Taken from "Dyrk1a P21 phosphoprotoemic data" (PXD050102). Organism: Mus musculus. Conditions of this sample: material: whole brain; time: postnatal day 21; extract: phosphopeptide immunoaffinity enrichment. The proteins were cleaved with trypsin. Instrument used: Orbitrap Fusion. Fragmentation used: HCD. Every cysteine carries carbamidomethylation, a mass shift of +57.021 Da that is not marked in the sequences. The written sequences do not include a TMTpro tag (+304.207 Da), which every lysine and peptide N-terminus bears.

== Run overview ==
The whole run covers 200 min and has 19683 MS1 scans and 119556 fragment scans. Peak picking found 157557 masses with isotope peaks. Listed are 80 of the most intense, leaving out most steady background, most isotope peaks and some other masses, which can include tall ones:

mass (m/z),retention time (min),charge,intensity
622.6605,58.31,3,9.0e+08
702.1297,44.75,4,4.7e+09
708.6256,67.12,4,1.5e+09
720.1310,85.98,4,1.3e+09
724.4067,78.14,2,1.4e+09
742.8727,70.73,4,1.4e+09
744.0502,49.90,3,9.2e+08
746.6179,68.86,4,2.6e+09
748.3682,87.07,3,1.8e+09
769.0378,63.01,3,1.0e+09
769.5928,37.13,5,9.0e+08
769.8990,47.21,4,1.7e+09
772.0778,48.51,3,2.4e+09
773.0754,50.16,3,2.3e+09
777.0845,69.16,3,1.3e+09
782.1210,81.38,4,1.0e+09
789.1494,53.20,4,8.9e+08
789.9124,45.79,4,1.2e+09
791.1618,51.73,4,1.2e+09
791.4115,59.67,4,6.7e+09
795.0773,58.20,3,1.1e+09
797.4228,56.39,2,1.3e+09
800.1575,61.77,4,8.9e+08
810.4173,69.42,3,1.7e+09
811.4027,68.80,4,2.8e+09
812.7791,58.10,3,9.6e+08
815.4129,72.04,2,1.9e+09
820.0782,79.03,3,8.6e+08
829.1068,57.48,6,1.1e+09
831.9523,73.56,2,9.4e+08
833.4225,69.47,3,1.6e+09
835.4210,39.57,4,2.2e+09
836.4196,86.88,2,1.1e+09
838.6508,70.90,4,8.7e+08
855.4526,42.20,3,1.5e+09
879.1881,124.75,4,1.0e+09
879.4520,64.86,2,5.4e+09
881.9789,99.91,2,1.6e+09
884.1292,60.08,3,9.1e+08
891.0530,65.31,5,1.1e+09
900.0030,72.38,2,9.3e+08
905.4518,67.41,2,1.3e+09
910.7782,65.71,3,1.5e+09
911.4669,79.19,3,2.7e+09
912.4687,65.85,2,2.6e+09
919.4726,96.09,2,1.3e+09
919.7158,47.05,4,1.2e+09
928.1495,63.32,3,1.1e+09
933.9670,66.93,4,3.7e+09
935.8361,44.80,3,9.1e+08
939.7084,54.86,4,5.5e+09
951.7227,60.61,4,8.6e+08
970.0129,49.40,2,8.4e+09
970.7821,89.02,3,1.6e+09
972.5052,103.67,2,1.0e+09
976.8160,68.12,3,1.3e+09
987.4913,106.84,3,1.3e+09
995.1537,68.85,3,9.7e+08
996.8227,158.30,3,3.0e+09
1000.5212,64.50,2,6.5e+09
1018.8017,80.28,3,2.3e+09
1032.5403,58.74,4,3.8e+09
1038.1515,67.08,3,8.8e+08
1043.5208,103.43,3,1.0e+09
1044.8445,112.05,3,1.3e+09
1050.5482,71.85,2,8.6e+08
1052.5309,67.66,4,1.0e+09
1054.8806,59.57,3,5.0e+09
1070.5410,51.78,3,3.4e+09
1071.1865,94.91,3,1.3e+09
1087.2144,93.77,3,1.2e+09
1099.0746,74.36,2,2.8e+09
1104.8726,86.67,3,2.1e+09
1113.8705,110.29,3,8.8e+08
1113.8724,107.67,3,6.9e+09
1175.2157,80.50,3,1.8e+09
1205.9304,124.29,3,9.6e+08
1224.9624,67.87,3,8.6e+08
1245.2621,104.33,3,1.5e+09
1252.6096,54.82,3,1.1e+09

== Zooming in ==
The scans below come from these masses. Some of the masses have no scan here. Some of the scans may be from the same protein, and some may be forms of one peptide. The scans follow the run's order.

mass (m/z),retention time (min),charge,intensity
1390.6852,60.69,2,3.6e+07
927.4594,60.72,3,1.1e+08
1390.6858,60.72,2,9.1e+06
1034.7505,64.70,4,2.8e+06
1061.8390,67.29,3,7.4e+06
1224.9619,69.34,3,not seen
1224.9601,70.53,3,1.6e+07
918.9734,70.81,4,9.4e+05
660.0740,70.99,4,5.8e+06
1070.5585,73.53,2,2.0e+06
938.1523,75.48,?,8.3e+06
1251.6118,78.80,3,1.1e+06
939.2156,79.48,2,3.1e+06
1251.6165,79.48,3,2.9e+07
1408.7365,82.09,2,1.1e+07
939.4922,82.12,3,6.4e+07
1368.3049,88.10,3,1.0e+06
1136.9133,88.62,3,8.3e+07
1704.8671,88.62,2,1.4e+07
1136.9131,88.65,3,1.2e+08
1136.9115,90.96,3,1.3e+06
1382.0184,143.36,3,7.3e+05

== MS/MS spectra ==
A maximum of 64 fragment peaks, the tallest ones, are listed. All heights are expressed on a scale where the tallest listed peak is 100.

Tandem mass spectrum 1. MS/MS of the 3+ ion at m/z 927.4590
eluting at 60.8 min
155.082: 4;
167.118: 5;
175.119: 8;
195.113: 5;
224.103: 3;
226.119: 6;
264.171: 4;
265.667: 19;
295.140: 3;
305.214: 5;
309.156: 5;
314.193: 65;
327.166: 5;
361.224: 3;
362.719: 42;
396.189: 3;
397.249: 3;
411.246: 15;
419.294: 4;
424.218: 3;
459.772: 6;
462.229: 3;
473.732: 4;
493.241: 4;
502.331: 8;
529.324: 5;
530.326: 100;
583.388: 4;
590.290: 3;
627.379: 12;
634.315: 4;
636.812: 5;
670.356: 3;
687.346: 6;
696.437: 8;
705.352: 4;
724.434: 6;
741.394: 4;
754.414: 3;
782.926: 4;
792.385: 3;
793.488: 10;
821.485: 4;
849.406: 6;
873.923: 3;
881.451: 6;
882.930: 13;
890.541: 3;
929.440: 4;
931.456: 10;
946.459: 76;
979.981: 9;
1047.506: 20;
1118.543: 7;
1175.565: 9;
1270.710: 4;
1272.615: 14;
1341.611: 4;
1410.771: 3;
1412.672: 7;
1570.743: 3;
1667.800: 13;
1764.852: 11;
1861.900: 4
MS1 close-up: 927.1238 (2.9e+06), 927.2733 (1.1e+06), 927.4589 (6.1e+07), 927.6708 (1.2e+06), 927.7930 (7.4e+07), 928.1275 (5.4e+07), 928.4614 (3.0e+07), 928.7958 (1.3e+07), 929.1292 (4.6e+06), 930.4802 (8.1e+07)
Top candidate: PQPPPPPPSAAS[Phospho]PGATPGSATASAER
ID confidence: probable
Lower-ranked matches: none close
Fragment assignments:
155.082	int(PG)
167.118	int(PP-28)
175.119	y1
195.113	int(PP)
226.119	int(QP)
305.214	intact tag
327.166	int(PSAA)
424.218	int(PPSAA)
462.229	y4
473.732	y10^2+
502.331	a2
530.326	b2
627.379	b3
634.315	y6
636.812	y14^2+
687.346	y7-18
696.437	a4
705.352	y7
724.434	b4
792.385	y8
793.488	a5
821.485	b5
849.406	y9
882.930	y20-98^2+
929.440	y10-17
931.456	y21-98^2+
946.459	y10
979.981	y22-98^2+
1047.506	y11
1118.543	y12
1175.565	y13
1270.710	b10
1272.615	y14
1410.771	b12-98
1412.672	y16-98
1570.743	y18-98
1667.800	y19-98
1764.852	y20-98
1861.900	y21-98

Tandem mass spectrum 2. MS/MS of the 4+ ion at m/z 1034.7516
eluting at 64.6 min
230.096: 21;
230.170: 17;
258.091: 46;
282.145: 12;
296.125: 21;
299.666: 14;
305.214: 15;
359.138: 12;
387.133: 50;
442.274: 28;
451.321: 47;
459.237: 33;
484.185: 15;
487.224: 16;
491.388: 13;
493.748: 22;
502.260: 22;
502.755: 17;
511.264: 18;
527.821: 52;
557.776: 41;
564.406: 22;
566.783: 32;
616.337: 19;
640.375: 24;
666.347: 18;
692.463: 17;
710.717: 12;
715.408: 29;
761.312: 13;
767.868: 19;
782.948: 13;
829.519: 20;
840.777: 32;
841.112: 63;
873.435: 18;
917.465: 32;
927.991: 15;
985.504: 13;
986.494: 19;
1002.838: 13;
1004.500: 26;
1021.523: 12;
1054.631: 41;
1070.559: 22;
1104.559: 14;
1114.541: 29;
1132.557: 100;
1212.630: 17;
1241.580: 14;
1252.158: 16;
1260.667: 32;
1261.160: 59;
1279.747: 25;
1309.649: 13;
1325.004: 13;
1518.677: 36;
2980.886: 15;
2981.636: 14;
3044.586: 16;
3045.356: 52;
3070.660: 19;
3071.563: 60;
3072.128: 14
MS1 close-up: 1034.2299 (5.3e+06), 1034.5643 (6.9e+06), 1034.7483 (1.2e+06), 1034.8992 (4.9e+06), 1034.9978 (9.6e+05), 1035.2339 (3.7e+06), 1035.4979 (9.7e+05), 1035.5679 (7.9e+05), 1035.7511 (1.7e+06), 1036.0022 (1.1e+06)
Top candidate: HSSVSDSQPCEPPSVGIDYSQGAS[Phospho]PQPQHQLK
ID confidence: favoured
Lower-ranked matches: HSSVSDSQPCEPPSVGIDYS[Phospho]QGASPQPQHQLK (outside chance)
From: Homeobox protein cut-like 1 (Cux1, P53564)
Fragment assignments for the leading candidate:
230.096	int(PC-28)
258.091	int(PC)
282.145	int(PPS)
299.666	b3-18^2+
305.214	intact tag
387.133	int(PCE)
442.274	b1
451.321	y1
459.237	b6^2+
484.185	int(PCEP)
493.748	b7-18^2+
502.755	b7^2+
527.821	y6^2+
557.776	b8-18^2+
564.406	y2
566.783	b8^2+
616.337	b3
640.375	y8^2+
692.463	y3
715.408	b4
829.519	y4
873.435	y21^3+
917.465	b6
927.991	y14-98^2+
985.504	y15-98^2+
986.494	b7-18
1004.500	b7
1054.631	y6
1070.559	y17-98^2+
1104.559	a8
1114.541	b8-18
1132.557	b8
1260.667	y21-98^2+
1261.160	y21-98^2+ M+1
1279.747	y8
1309.649	y21^2+
1518.677	b11

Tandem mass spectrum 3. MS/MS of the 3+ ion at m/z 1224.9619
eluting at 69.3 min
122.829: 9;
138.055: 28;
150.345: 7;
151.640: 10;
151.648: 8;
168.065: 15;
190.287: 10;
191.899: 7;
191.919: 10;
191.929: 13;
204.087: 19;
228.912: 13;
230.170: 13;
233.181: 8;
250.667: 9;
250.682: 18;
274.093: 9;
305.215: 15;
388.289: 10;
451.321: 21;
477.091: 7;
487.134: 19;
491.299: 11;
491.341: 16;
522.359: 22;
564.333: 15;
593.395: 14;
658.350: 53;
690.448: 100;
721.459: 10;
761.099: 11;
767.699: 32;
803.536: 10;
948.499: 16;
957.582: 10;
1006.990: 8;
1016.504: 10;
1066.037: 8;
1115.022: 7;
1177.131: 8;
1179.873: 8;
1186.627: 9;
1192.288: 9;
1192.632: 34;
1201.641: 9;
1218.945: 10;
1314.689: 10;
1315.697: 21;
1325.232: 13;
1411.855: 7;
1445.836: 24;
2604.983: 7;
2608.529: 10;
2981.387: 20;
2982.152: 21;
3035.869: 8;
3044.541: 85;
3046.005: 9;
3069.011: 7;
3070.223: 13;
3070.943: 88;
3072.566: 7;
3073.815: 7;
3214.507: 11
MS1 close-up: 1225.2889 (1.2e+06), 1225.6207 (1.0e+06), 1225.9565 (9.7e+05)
Top candidate: SATPATDGRAT[Phospho]PATEESTVPATQSSALPAAK
ID confidence: probable
Lower-ranked matches: none close
From: CaM kinase-like vesicle-associated protein (Camkv, Q3UHL1)
Fragment assignments:
305.215	intact tag
451.321	y1
522.359	y2
564.333	b3
593.395	y3
658.350	b11-98^2+
690.448	y4
803.536	y5
948.499	b7
1315.697	b11-98
1445.836	y12

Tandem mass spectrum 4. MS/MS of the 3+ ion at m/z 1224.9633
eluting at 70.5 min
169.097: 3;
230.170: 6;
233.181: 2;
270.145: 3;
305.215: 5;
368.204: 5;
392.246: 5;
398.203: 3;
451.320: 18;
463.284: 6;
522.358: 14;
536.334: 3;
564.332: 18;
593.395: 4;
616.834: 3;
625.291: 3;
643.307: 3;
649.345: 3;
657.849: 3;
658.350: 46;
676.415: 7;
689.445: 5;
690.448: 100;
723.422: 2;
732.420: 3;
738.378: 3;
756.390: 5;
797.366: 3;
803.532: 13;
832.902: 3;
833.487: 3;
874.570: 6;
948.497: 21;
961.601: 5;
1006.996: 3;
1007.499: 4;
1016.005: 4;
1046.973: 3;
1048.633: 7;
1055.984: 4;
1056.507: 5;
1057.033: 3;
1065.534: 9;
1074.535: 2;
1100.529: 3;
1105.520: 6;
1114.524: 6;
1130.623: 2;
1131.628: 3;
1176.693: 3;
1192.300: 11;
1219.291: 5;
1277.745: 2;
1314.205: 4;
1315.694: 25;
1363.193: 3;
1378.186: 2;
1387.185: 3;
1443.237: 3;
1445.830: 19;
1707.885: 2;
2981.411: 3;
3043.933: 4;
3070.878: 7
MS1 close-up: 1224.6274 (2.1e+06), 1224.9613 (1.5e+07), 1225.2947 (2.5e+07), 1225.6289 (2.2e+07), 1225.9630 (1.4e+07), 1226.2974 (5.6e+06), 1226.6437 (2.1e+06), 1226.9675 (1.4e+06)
Same precursor as scan 3. Recurring here: scan 3's b3, b7, y1, y2, y3, y4, y5 and y12.
Top candidate: SATPATDGRAT[Phospho]PATEESTVPATQSSALPAAK
ID confidence: secure
Lower-ranked matches: none close
From: CaM kinase-like vesicle-associated protein (Camkv, Q3UHL1)
Fragment assignments:
169.097	int(PA)
270.145	int(ATP)
305.215	intact tag
392.246	b1
398.203	int(PATQ)
451.320	y1
463.284	b2
522.358	y2
536.334	a3
564.332	b3
593.395	y3
616.834	b10^2+
658.350	b11-98^2+
690.448	y4
723.422	y12^2+
732.420	b5
803.532	y5
832.902	b14-18^2+
874.570	y6
948.497	b7
961.601	y7
1016.005	b18-98^2+
1048.633	y8
1055.984	b18-18^2+
1065.534	b19-98^2+
1105.520	b19-18^2+
1114.524	b19^2+
1176.693	y9
1192.300	p-98^3+
1219.291	p-17^3+
1277.745	y10
1314.205	y24-98^2+
1315.694	b11-98
1363.193	y24^2+
1443.237	b27-98^2+
1445.830	y12

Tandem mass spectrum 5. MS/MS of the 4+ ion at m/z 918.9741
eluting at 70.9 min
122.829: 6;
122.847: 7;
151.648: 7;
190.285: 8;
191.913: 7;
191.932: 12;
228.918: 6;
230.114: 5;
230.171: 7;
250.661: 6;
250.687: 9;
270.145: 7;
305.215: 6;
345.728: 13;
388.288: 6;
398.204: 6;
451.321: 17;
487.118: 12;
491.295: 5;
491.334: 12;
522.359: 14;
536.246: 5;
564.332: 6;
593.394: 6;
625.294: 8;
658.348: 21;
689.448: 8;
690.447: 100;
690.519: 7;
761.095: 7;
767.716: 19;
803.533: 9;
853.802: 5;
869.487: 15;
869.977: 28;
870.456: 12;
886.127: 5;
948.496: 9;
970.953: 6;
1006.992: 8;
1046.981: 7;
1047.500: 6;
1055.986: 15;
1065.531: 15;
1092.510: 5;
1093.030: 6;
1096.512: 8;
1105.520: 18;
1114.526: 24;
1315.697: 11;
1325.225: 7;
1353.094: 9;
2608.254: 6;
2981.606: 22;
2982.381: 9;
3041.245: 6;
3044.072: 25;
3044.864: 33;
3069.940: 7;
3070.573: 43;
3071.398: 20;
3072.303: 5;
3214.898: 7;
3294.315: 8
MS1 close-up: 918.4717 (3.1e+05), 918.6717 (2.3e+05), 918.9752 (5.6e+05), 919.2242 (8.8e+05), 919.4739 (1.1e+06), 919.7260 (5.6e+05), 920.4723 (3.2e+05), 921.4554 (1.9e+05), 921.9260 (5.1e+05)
Same neutral mass as scan 4, in a different charge state and at about the same time. Recurring here: scan 4's b3, b7, b19^2+, y1, y2, y3, y4 and y5.
Top candidate: SATPATDGRAT[Phospho]PATEESTVPATQSSALPAAK
ID confidence: probable
Lower-ranked matches: none close
From: CaM kinase-like vesicle-associated protein (Camkv, Q3UHL1)
Fragment assignments:
270.145	int(ATP)
305.215	intact tag
345.728	y4^2+
398.204	int(PATQ)
451.321	y1
522.359	y2
564.332	b3
593.394	y3
658.348	b11-98^2+
690.447	y4
803.533	y5
948.496	b7
970.953	b16^2+
1055.986	b18-18^2+
1065.531	b19-98^2+
1105.520	b19-18^2+
1114.526	b19^2+
1315.697	b11-98

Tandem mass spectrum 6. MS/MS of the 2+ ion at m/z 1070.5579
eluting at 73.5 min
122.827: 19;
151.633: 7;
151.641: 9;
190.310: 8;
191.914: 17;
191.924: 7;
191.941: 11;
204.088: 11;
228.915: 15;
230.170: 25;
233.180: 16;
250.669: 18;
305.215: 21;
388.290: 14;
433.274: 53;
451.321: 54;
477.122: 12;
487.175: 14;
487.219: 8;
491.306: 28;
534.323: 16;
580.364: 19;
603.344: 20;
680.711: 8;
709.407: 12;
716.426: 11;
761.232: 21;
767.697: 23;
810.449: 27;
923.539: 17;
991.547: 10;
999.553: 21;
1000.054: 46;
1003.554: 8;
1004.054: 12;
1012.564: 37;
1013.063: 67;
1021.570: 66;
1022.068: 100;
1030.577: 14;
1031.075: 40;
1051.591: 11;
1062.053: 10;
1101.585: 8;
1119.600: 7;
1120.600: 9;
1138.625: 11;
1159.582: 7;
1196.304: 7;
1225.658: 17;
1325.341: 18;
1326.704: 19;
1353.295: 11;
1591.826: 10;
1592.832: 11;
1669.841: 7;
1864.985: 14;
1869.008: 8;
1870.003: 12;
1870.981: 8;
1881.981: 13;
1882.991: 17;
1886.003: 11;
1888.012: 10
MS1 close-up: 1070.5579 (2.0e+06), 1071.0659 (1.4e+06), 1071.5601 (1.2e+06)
Top candidate: QTS[Phospho]LTSSQLTEEK
ID confidence: secure
Lower-ranked matches: none close
From: Angiomotin-like protein 1 (Amotl1, Q9D4H4)
Fragment assignments:
305.215	intact tag
433.274	b1
451.321	y1
534.323	b2
580.364	y2
603.344	b3-98
709.407	y3
716.426	b4-98
810.449	y4
923.539	y5
991.547	b7-98
1021.570	p-98^2+
1022.068	p-98^2+ M+1
1051.591	y6
1062.053	p-17^2+
1119.600	b8-98
1120.600	y7-18
1138.625	y7
1225.658	y8
1326.704	y9
1591.826	b12-98
1592.832	b12-98 M+1

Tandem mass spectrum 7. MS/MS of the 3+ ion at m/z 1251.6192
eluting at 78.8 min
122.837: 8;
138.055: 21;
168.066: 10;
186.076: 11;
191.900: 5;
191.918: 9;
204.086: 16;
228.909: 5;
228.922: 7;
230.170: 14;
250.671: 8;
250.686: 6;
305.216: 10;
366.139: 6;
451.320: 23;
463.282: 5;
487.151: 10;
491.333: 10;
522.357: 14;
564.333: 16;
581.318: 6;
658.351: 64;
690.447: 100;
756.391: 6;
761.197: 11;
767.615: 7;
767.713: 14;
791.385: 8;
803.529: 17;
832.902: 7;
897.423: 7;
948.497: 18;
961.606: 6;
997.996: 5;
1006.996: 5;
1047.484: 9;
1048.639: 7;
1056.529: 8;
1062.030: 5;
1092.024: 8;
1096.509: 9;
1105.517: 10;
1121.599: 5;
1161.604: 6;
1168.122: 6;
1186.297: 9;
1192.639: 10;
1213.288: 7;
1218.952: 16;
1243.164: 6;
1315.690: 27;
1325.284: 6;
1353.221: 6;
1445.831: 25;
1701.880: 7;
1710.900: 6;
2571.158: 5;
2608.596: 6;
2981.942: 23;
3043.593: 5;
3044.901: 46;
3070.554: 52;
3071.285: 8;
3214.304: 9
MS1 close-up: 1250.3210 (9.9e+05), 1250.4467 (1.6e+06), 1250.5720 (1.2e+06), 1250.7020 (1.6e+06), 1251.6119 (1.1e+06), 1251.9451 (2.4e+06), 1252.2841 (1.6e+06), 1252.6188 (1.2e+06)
Against scan 4, the neutral mass is about 79.97 Da heavier. The peaks in common include that scan's b7, y1, y2, y4, y5, y7, y8 and y12.
Top candidate: SATPATDGRAT[Phospho]PAT[Phospho]EESTVPATQSSALPAAK
ID confidence: secure
Lower-ranked matches: none close
From: CaM kinase-like vesicle-associated protein (Camkv, Q3UHL1)
Fragment assignments:
305.216	intact tag
451.320	y1
463.282	b2
522.357	y2
564.333	b3
581.318	b9^2+
658.351	b11-98^2+
690.447	y4
791.385	b13^2+
803.529	y5
832.902	b14-98^2+
897.423	b15-98^2+
948.497	b7
961.606	y7
1048.639	y8
1105.517	b19-98^2+
1121.599	y20-98^2+
1161.604	b9
1218.952	p-98^3+
1315.690	b11-98
1445.831	y12

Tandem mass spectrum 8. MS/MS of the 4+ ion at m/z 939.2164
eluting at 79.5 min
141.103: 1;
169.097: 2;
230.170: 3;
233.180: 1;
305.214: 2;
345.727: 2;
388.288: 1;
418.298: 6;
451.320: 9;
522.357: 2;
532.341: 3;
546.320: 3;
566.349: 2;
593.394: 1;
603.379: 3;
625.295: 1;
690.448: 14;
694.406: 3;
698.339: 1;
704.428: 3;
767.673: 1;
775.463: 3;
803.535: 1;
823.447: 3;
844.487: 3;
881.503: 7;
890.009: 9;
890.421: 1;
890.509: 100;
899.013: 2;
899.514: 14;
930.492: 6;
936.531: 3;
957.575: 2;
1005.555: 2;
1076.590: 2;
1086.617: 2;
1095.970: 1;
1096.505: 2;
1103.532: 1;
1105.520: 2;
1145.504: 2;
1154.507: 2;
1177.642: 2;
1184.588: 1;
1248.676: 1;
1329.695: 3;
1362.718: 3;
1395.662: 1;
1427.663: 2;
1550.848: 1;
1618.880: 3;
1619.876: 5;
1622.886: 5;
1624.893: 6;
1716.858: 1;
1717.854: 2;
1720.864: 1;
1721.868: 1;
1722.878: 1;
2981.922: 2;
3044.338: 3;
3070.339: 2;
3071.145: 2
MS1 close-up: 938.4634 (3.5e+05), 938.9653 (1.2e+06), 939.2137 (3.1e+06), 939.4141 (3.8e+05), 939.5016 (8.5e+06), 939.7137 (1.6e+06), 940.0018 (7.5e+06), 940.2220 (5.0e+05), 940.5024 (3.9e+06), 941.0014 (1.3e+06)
Top candidate: SAT[Phospho]PATDGRAT[Phospho]PATEESTVPATQSSALPAAK as its M+1 isotope
ID confidence: uncertain
Lower-ranked matches: S[Phospho]ATPATDGRAT[Phospho]PATEESTVPATQSSALPAAK as its M+1 isotope (outside chance)
From: CaM kinase-like vesicle-associated protein (Camkv, Q3UHL1), if the peptide is right
Fragment assignments for the leading candidate:
305.214	intact tag
345.727	y4^2+
451.320	y1
522.357	y2
546.320	b3-98
593.394	y3
690.448	y4
698.339	b11-98^2+
803.535	y5
930.492	b7-98
1095.970	b18-18^2+
1105.520	b19-98^2+
1145.504	b19-18^2+
1154.507	b19^2+
1395.662	b11-98

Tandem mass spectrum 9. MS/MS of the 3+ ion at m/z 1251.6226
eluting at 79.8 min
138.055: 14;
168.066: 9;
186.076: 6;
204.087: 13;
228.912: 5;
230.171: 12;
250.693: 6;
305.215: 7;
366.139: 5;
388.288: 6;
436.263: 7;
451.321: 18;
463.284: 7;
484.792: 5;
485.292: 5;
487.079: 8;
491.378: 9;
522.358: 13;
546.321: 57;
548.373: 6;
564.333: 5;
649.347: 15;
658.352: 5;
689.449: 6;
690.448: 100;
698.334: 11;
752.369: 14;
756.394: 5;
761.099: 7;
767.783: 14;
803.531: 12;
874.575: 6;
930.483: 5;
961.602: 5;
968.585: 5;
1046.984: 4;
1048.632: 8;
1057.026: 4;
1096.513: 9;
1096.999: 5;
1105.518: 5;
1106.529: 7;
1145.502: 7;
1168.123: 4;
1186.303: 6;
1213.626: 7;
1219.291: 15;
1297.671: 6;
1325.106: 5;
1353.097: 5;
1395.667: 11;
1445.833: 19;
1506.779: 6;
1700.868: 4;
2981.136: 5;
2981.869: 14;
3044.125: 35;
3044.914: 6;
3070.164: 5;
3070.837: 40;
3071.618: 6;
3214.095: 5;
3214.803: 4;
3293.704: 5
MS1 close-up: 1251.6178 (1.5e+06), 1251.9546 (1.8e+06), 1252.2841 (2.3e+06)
Top candidate: SATPAT[Phospho]DGRAT[Phospho]PATEESTVPATQSSALPAAK
ID confidence: outside chance
Lower-ranked matches: SAT[Phospho]PATDGRAT[Phospho]PATEESTVPATQSSALPAAK (outside chance); SATPAT[Phospho]DGRATPATEES[Phospho]TVPATQSSALPAAK (outside chance); SAT[Phospho]PATDGRATPATEES[Phospho]TVPATQSSALPAAK (outside chance)
From: CaM kinase-like vesicle-associated protein (Camkv, Q3UHL1), if the peptide is right
Fragment assignments for the leading candidate:
305.215	intact tag
451.321	y1
463.284	b2
522.358	y2
546.321	b3-18
564.333	b3
690.448	y4
698.334	b11-98^2+
803.531	y5
874.575	y6
930.483	b7-98
961.602	y7
1048.632	y8
1105.518	b19-98^2+
1145.502	b19-18^2+
1353.097	b23^2+
1395.667	b11-98
1445.833	y12

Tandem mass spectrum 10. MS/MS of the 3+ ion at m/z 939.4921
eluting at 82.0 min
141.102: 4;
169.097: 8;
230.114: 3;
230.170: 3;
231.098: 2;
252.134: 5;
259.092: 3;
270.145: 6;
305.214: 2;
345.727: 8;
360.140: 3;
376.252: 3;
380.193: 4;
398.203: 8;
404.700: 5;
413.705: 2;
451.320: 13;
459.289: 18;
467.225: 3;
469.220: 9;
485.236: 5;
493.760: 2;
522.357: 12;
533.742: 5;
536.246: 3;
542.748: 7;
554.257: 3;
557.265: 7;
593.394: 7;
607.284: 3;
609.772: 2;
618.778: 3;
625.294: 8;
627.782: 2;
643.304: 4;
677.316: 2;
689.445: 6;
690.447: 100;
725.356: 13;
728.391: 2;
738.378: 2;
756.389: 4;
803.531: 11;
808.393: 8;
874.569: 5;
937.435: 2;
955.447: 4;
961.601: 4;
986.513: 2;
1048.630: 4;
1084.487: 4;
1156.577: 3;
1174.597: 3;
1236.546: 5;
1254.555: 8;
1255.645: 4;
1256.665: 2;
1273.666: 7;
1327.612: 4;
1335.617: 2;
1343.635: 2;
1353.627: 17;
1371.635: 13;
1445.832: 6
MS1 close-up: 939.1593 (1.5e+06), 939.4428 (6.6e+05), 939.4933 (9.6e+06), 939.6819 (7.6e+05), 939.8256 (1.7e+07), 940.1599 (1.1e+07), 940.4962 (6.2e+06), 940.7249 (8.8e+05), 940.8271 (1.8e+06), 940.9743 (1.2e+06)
Against scan 3, this peptide measures about 856.41 Da lighter. Shared peaks include that scan's y1, y2, y3, y4, y5 and y12.
Top candidate: AT[Phospho]PATEESTVPATQSSALPAAK
ID confidence: secure
Lower-ranked matches: none close
From: CaM kinase-like vesicle-associated protein (Camkv, Q3UHL1)
Fragment assignments:
141.102	int(PA-28)
169.097	int(PA)
230.114	int(TQ)
231.098	int(TE)
252.134	int(PAT-18)
259.092	int(EE)
270.145	int(PAT)
305.214	intact tag
345.727	y4^2+
360.140	int(TEE)
376.252	b1
398.203	int(PATQ)
451.320	y1
459.289	b2-98
485.236	int(PATQS)
522.357	y2
557.265	b2
593.394	y3
690.447	y4
725.356	b4
803.531	y5
808.393	b5-18
874.569	y6
937.435	b6-18
955.447	b6
961.601	y7
986.513	b7-98
1048.630	y8
1084.487	b7
1174.597	b9-98
1254.555	b9-18
1273.666	b10-98
1343.635	a10
1353.627	b10-18
1371.635	b10
1445.832	y12

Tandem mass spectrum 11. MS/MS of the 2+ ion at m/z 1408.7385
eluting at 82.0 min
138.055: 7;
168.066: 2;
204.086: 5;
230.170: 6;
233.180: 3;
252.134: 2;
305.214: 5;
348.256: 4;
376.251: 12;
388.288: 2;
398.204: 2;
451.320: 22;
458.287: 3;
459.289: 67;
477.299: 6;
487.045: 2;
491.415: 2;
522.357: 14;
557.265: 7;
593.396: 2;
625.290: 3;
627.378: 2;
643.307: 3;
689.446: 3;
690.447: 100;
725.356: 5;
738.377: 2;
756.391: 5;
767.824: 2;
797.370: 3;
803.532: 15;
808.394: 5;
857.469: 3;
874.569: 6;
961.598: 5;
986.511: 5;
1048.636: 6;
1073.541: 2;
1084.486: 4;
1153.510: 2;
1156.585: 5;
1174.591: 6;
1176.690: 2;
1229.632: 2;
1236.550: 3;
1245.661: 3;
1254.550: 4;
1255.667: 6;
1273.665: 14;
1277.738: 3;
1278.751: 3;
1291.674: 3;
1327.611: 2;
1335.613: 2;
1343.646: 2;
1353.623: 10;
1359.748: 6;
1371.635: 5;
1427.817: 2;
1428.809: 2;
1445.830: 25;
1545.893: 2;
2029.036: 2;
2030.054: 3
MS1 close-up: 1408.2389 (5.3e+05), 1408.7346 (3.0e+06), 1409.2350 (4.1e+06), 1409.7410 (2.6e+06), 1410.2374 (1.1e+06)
The same neutral mass as scan 10, at another charge and at about the same time. Recurring here: that scan's y2, y3, y4, y5, y6, y7, y8 and y12.
Top candidate: AT[Phospho]PATEESTVPATQSSALPAAK
ID confidence: secure
Lower-ranked matches: none close
From: CaM kinase-like vesicle-associated protein (Camkv, Q3UHL1)
Fragment assignments:
305.214	intact tag
348.256	a1
376.251	b1
398.204	int(PATQ)
451.320	y1
459.289	b2-98
522.357	y2
557.265	b2
593.396	y3
627.378	b4-98
690.447	y4
725.356	b4
803.532	y5
808.394	b5-18
857.469	b6-98
874.569	y6
961.598	y7
986.511	b7-98
1048.636	y8
1073.541	b8-98
1084.486	b7
1153.510	b8-18
1174.591	b9-98
1176.690	y9
1254.550	b9-18
1273.665	b10-98
1277.738	y10
1278.751	y10 M+1
1343.646	a10
1353.623	b10-18
1359.748	p-98^2+
1371.635	b10
1427.817	y12-18
1428.809	y12-17
1445.830	y12
2029.036	b18-98
2030.054	b18-98 M+1

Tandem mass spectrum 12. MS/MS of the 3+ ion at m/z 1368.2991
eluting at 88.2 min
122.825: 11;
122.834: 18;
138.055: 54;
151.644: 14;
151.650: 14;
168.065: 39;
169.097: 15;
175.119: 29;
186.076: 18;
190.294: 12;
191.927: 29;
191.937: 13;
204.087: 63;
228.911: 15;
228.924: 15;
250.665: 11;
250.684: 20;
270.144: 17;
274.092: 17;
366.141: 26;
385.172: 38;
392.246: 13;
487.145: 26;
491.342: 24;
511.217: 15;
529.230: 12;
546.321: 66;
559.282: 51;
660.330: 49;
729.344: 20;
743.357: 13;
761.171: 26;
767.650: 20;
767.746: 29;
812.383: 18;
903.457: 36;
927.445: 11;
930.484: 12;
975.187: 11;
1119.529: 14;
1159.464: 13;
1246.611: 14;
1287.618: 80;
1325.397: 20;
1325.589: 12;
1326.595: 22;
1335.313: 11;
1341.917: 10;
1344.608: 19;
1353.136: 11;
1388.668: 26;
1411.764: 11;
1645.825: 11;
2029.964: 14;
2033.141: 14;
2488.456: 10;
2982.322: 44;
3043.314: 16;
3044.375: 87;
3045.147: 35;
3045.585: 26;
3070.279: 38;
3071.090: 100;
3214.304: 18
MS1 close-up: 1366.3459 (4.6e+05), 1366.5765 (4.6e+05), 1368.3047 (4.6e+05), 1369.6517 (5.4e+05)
Top candidate: SAT[Phospho]PATDGSATPATDGSVTPATDGSITPATDGSVTPATDR as its M+1 isotope
ID confidence: probable
Lower-ranked matches: none close
From: CaM kinase-like vesicle-associated protein (Camkv, Q3UHL1)
Fragment assignments:
175.119	y1
270.144	int(PAT)
385.172	int(PATD)
392.246	b1
546.321	b3-98
559.282	y5
660.330	y6
812.383	b5
903.457	y9
930.484	b7-98
1119.529	y11
1246.611	b11-98
1287.618	y13
1326.595	b11-18
1335.313	p-98^3+
1344.608	b11
1388.668	y14
1645.825	y17
2029.964	y21

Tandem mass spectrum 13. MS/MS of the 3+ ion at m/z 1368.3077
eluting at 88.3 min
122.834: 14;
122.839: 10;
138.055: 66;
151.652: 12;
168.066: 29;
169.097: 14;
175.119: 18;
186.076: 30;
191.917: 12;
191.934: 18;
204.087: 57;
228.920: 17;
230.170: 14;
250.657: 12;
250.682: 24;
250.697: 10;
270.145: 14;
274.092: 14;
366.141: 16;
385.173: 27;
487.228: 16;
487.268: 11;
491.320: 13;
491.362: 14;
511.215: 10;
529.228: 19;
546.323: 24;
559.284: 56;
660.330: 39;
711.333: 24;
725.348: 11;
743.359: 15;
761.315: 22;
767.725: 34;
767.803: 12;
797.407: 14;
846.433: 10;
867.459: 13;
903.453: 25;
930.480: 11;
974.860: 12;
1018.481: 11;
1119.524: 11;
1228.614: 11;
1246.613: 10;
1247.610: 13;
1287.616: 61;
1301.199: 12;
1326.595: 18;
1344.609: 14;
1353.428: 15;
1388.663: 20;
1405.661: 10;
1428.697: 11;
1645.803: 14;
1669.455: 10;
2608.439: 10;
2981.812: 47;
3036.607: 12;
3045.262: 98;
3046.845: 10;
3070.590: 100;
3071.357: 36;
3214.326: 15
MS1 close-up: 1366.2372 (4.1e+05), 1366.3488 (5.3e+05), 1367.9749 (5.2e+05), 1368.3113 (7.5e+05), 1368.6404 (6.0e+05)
Top candidate: SAT[Phospho]PATDGSATPATDGSVTPATDGSITPATDGSVTPATDR as its M+1 isotope
ID confidence: favoured
Lower-ranked matches: S[Phospho]ATPATDGSATPATDGSVTPATDGSITPATDGSVTPATDR as its M+1 isotope (outside chance); SATPAT[Phospho]DGSATPATDGSVTPATDGSITPATDGSVTPATDR as its M+1 isotope (outside chance)
From: CaM kinase-like vesicle-associated protein (Camkv, Q3UHL1)
Fragment assignments for the leading candidate:
175.119	y1
270.145	int(PAT)
385.173	int(PATD)
529.228	int(PATDGS)
546.323	b3-98
559.284	y5
660.330	y6
846.433	y8
903.453	y9
930.480	b7-98
1018.481	y10
1119.524	y11
1246.613	b11-98
1247.610	b11-98 M+1
1287.616	y13
1326.595	b11-18
1344.609	b11
1388.663	y14
1645.803	y17

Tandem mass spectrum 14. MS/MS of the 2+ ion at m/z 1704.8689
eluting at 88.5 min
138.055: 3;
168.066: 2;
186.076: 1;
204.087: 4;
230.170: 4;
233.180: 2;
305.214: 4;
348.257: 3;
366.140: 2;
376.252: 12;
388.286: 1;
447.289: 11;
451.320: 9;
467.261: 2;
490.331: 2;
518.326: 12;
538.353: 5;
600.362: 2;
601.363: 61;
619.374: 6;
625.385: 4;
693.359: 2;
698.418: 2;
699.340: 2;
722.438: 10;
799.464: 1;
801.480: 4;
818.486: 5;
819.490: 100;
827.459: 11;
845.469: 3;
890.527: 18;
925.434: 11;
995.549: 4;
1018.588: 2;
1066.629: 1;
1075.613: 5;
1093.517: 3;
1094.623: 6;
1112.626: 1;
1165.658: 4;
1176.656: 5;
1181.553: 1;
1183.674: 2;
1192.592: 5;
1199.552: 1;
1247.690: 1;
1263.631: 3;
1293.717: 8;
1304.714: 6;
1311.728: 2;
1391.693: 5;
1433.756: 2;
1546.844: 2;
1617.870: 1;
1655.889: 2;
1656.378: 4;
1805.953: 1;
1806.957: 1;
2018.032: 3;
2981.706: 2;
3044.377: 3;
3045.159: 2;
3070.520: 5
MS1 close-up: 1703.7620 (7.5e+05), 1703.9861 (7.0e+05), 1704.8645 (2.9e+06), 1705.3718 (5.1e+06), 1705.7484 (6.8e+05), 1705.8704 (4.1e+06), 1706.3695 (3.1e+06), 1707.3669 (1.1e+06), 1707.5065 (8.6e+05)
Top candidate: AAAT[Phospho]PEPAVAQPDSTALEGATGQAPPSSK
ID confidence: secure
Lower-ranked matches: none close
From: CaM kinase-like vesicle-associated protein (Camkv, Q3UHL1)
Fragment assignments:
305.214	intact tag
348.257	a1
376.252	b1
447.289	b2
451.320	y1
467.261	int(PAVAQ)
490.331	a3
518.326	b3
538.353	y2
601.363	b4-98
625.385	y3
698.418	b5-98
699.340	b4
722.438	y4
801.480	y5-18
819.490	y5
827.459	b6-98
890.527	y6
925.434	b6
995.549	b8-98
1018.588	y7
1075.613	y8
1093.517	b8
1094.623	b9-98
1165.658	b10-98
1176.656	y9
1192.592	b9
1247.690	y10
1263.631	b10
1293.717	b11-98
1304.714	y11
1391.693	b11
1433.756	y12
1546.844	y13
1617.870	y14
1655.889	p-98^2+
1656.378	p-98^2+ M+1
1805.953	y16
1806.957	y16 M+1
2018.032	y18

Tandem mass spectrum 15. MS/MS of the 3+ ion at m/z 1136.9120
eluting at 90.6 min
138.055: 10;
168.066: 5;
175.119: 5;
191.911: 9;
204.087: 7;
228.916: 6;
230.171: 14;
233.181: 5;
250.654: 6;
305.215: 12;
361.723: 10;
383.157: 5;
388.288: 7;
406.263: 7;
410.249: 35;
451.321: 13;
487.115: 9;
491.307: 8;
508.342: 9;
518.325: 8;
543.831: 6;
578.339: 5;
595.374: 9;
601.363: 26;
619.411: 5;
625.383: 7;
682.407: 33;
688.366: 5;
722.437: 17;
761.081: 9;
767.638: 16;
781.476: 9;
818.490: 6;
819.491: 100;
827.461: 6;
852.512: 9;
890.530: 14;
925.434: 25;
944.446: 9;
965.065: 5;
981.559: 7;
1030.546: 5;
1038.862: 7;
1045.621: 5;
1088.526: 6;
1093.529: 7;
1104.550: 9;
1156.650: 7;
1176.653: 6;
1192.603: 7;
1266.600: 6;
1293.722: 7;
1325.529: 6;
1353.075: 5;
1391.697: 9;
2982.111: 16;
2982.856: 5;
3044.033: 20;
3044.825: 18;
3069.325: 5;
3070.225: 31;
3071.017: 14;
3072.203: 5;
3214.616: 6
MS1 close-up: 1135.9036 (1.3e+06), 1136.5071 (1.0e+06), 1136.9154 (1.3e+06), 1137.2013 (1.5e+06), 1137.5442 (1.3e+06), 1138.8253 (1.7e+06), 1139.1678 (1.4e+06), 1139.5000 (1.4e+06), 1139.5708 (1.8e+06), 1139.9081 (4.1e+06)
The same neutral mass as scan 14, at another charge, but 2 min later. The peaks in common include scan 14's b9, b11, y1, y3, y4, y5, y6 and y9.
Top candidate: AAAT[Phospho]PEPAVAQPDSTALEGATGQAPPSSK
ID confidence: probable
Lower-ranked matches: none close
From: CaM kinase-like vesicle-associated protein (Camkv, Q3UHL1)
Fragment assignments:
305.215	intact tag
361.723	y4^2+
410.249	y5^2+
451.321	y1
518.325	b3
601.363	b4-98
625.383	y3
722.437	y4
819.491	y5
827.461	b6-98
890.530	y6
925.434	b6
1093.529	b8
1176.653	y9
1192.603	b9
1293.722	b11-98
1391.697	b11

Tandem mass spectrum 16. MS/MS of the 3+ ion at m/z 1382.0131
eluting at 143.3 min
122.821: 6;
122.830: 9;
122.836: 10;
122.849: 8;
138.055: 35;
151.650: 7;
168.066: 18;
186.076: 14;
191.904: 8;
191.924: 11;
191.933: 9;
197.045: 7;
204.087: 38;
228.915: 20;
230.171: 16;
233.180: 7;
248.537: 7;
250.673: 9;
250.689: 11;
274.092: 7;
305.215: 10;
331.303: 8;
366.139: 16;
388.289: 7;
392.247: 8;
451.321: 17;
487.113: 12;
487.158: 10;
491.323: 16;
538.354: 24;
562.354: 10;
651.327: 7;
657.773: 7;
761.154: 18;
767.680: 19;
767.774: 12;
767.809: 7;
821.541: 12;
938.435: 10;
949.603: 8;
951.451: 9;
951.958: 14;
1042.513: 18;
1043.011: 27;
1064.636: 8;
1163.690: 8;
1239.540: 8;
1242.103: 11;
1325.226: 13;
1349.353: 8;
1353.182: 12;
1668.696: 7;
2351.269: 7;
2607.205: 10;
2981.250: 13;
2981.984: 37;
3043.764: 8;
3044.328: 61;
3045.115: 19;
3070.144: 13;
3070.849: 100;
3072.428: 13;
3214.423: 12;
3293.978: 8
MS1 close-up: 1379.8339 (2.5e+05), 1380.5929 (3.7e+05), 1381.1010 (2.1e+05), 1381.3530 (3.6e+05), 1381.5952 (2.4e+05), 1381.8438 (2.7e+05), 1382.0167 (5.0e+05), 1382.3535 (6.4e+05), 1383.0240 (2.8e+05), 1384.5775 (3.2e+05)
Top candidate: SSGDGTEWDKDDLS[Phospho]PTAEVWDVDQGLISK as its M+1 isotope
ID confidence: probable
Lower-ranked matches: none close
From: Striatin-3 (Strn3, Q9ERG2)
Fragment assignments:
305.215	intact tag
392.247	b1
451.321	y1
538.354	y2
651.327	b4
821.541	y5
938.435	b7
949.603	y6
951.451	b12^2+
951.958	b12^2+ M+1
1042.513	b14-98^2+
1043.011	b14-98^2+ M+1
1064.636	y7
1163.690	y8
1239.540	b9

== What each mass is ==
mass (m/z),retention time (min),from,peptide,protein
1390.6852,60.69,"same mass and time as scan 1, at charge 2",PQPPPPPPSAAS[Phospho]PGATPGSATASAER,-
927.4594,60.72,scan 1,PQPPPPPPSAAS[Phospho]PGATPGSATASAER,-
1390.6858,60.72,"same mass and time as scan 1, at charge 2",PQPPPPPPSAAS[Phospho]PGATPGSATASAER,-
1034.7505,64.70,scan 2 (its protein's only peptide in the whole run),HSSVSDSQPCEPPSVGIDYSQGAS[Phospho]PQPQHQLK (site uncertain),Cux1 (rests on one peptide)
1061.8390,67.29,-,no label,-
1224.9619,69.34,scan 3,SATPATDGRAT[Phospho]PATEESTVPATQSSALPAAK,Camkv
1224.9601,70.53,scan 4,SATPATDGRAT[Phospho]PATEESTVPATQSSALPAAK,Camkv
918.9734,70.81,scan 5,SATPATDGRAT[Phospho]PATEESTVPATQSSALPAAK,Camkv
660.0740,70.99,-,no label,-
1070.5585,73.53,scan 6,QTS[Phospho]LTSSQLTEEK,Amotl1
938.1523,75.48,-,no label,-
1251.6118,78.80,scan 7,SATPATDGRAT[Phospho]PAT[Phospho]EESTVPATQSSALPAAK,Camkv
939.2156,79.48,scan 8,SAT[Phospho]PATDGRAT[Phospho]PATEESTVPATQSSALPAAK as its M+1 isotope (uncertain),"Camkv, if the peptide is right"
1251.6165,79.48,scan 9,SATPAT[Phospho]DGRAT[Phospho]PATEESTVPATQSSALPAAK (only a guess),"Camkv, if the peptide is right"
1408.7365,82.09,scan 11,AT[Phospho]PATEESTVPATQSSALPAAK,Camkv
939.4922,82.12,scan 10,AT[Phospho]PATEESTVPATQSSALPAAK,Camkv
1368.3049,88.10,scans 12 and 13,SAT[Phospho]PATDGSATPATDGSVTPATDGSITPATDGSVTPATDR as its M+1 isotope,Camkv
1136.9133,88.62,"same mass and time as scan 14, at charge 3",AAAT[Phospho]PEPAVAQPDSTALEGATGQAPPSSK,Camkv
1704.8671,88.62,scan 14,AAAT[Phospho]PEPAVAQPDSTALEGATGQAPPSSK,Camkv
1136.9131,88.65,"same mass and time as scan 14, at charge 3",AAAT[Phospho]PEPAVAQPDSTALEGATGQAPPSSK,Camkv
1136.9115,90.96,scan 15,AAAT[Phospho]PEPAVAQPDSTALEGATGQAPPSSK,Camkv
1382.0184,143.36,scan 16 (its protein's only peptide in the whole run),SSGDGTEWDKDDLS[Phospho]PTAEVWDVDQGLISK as its M+1 isotope,Strn3 (rests on one peptide)

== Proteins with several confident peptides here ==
- Scans 3, 4, 5, 7, 10, 11, 12, 13, 14 and 15: 4 peptides of CaM kinase-like vesicle-associated protein (Camkv, Q3UHL1). These scans cover residues 396-495 of its 512 residues. Scans 8 and 9 may belong here too.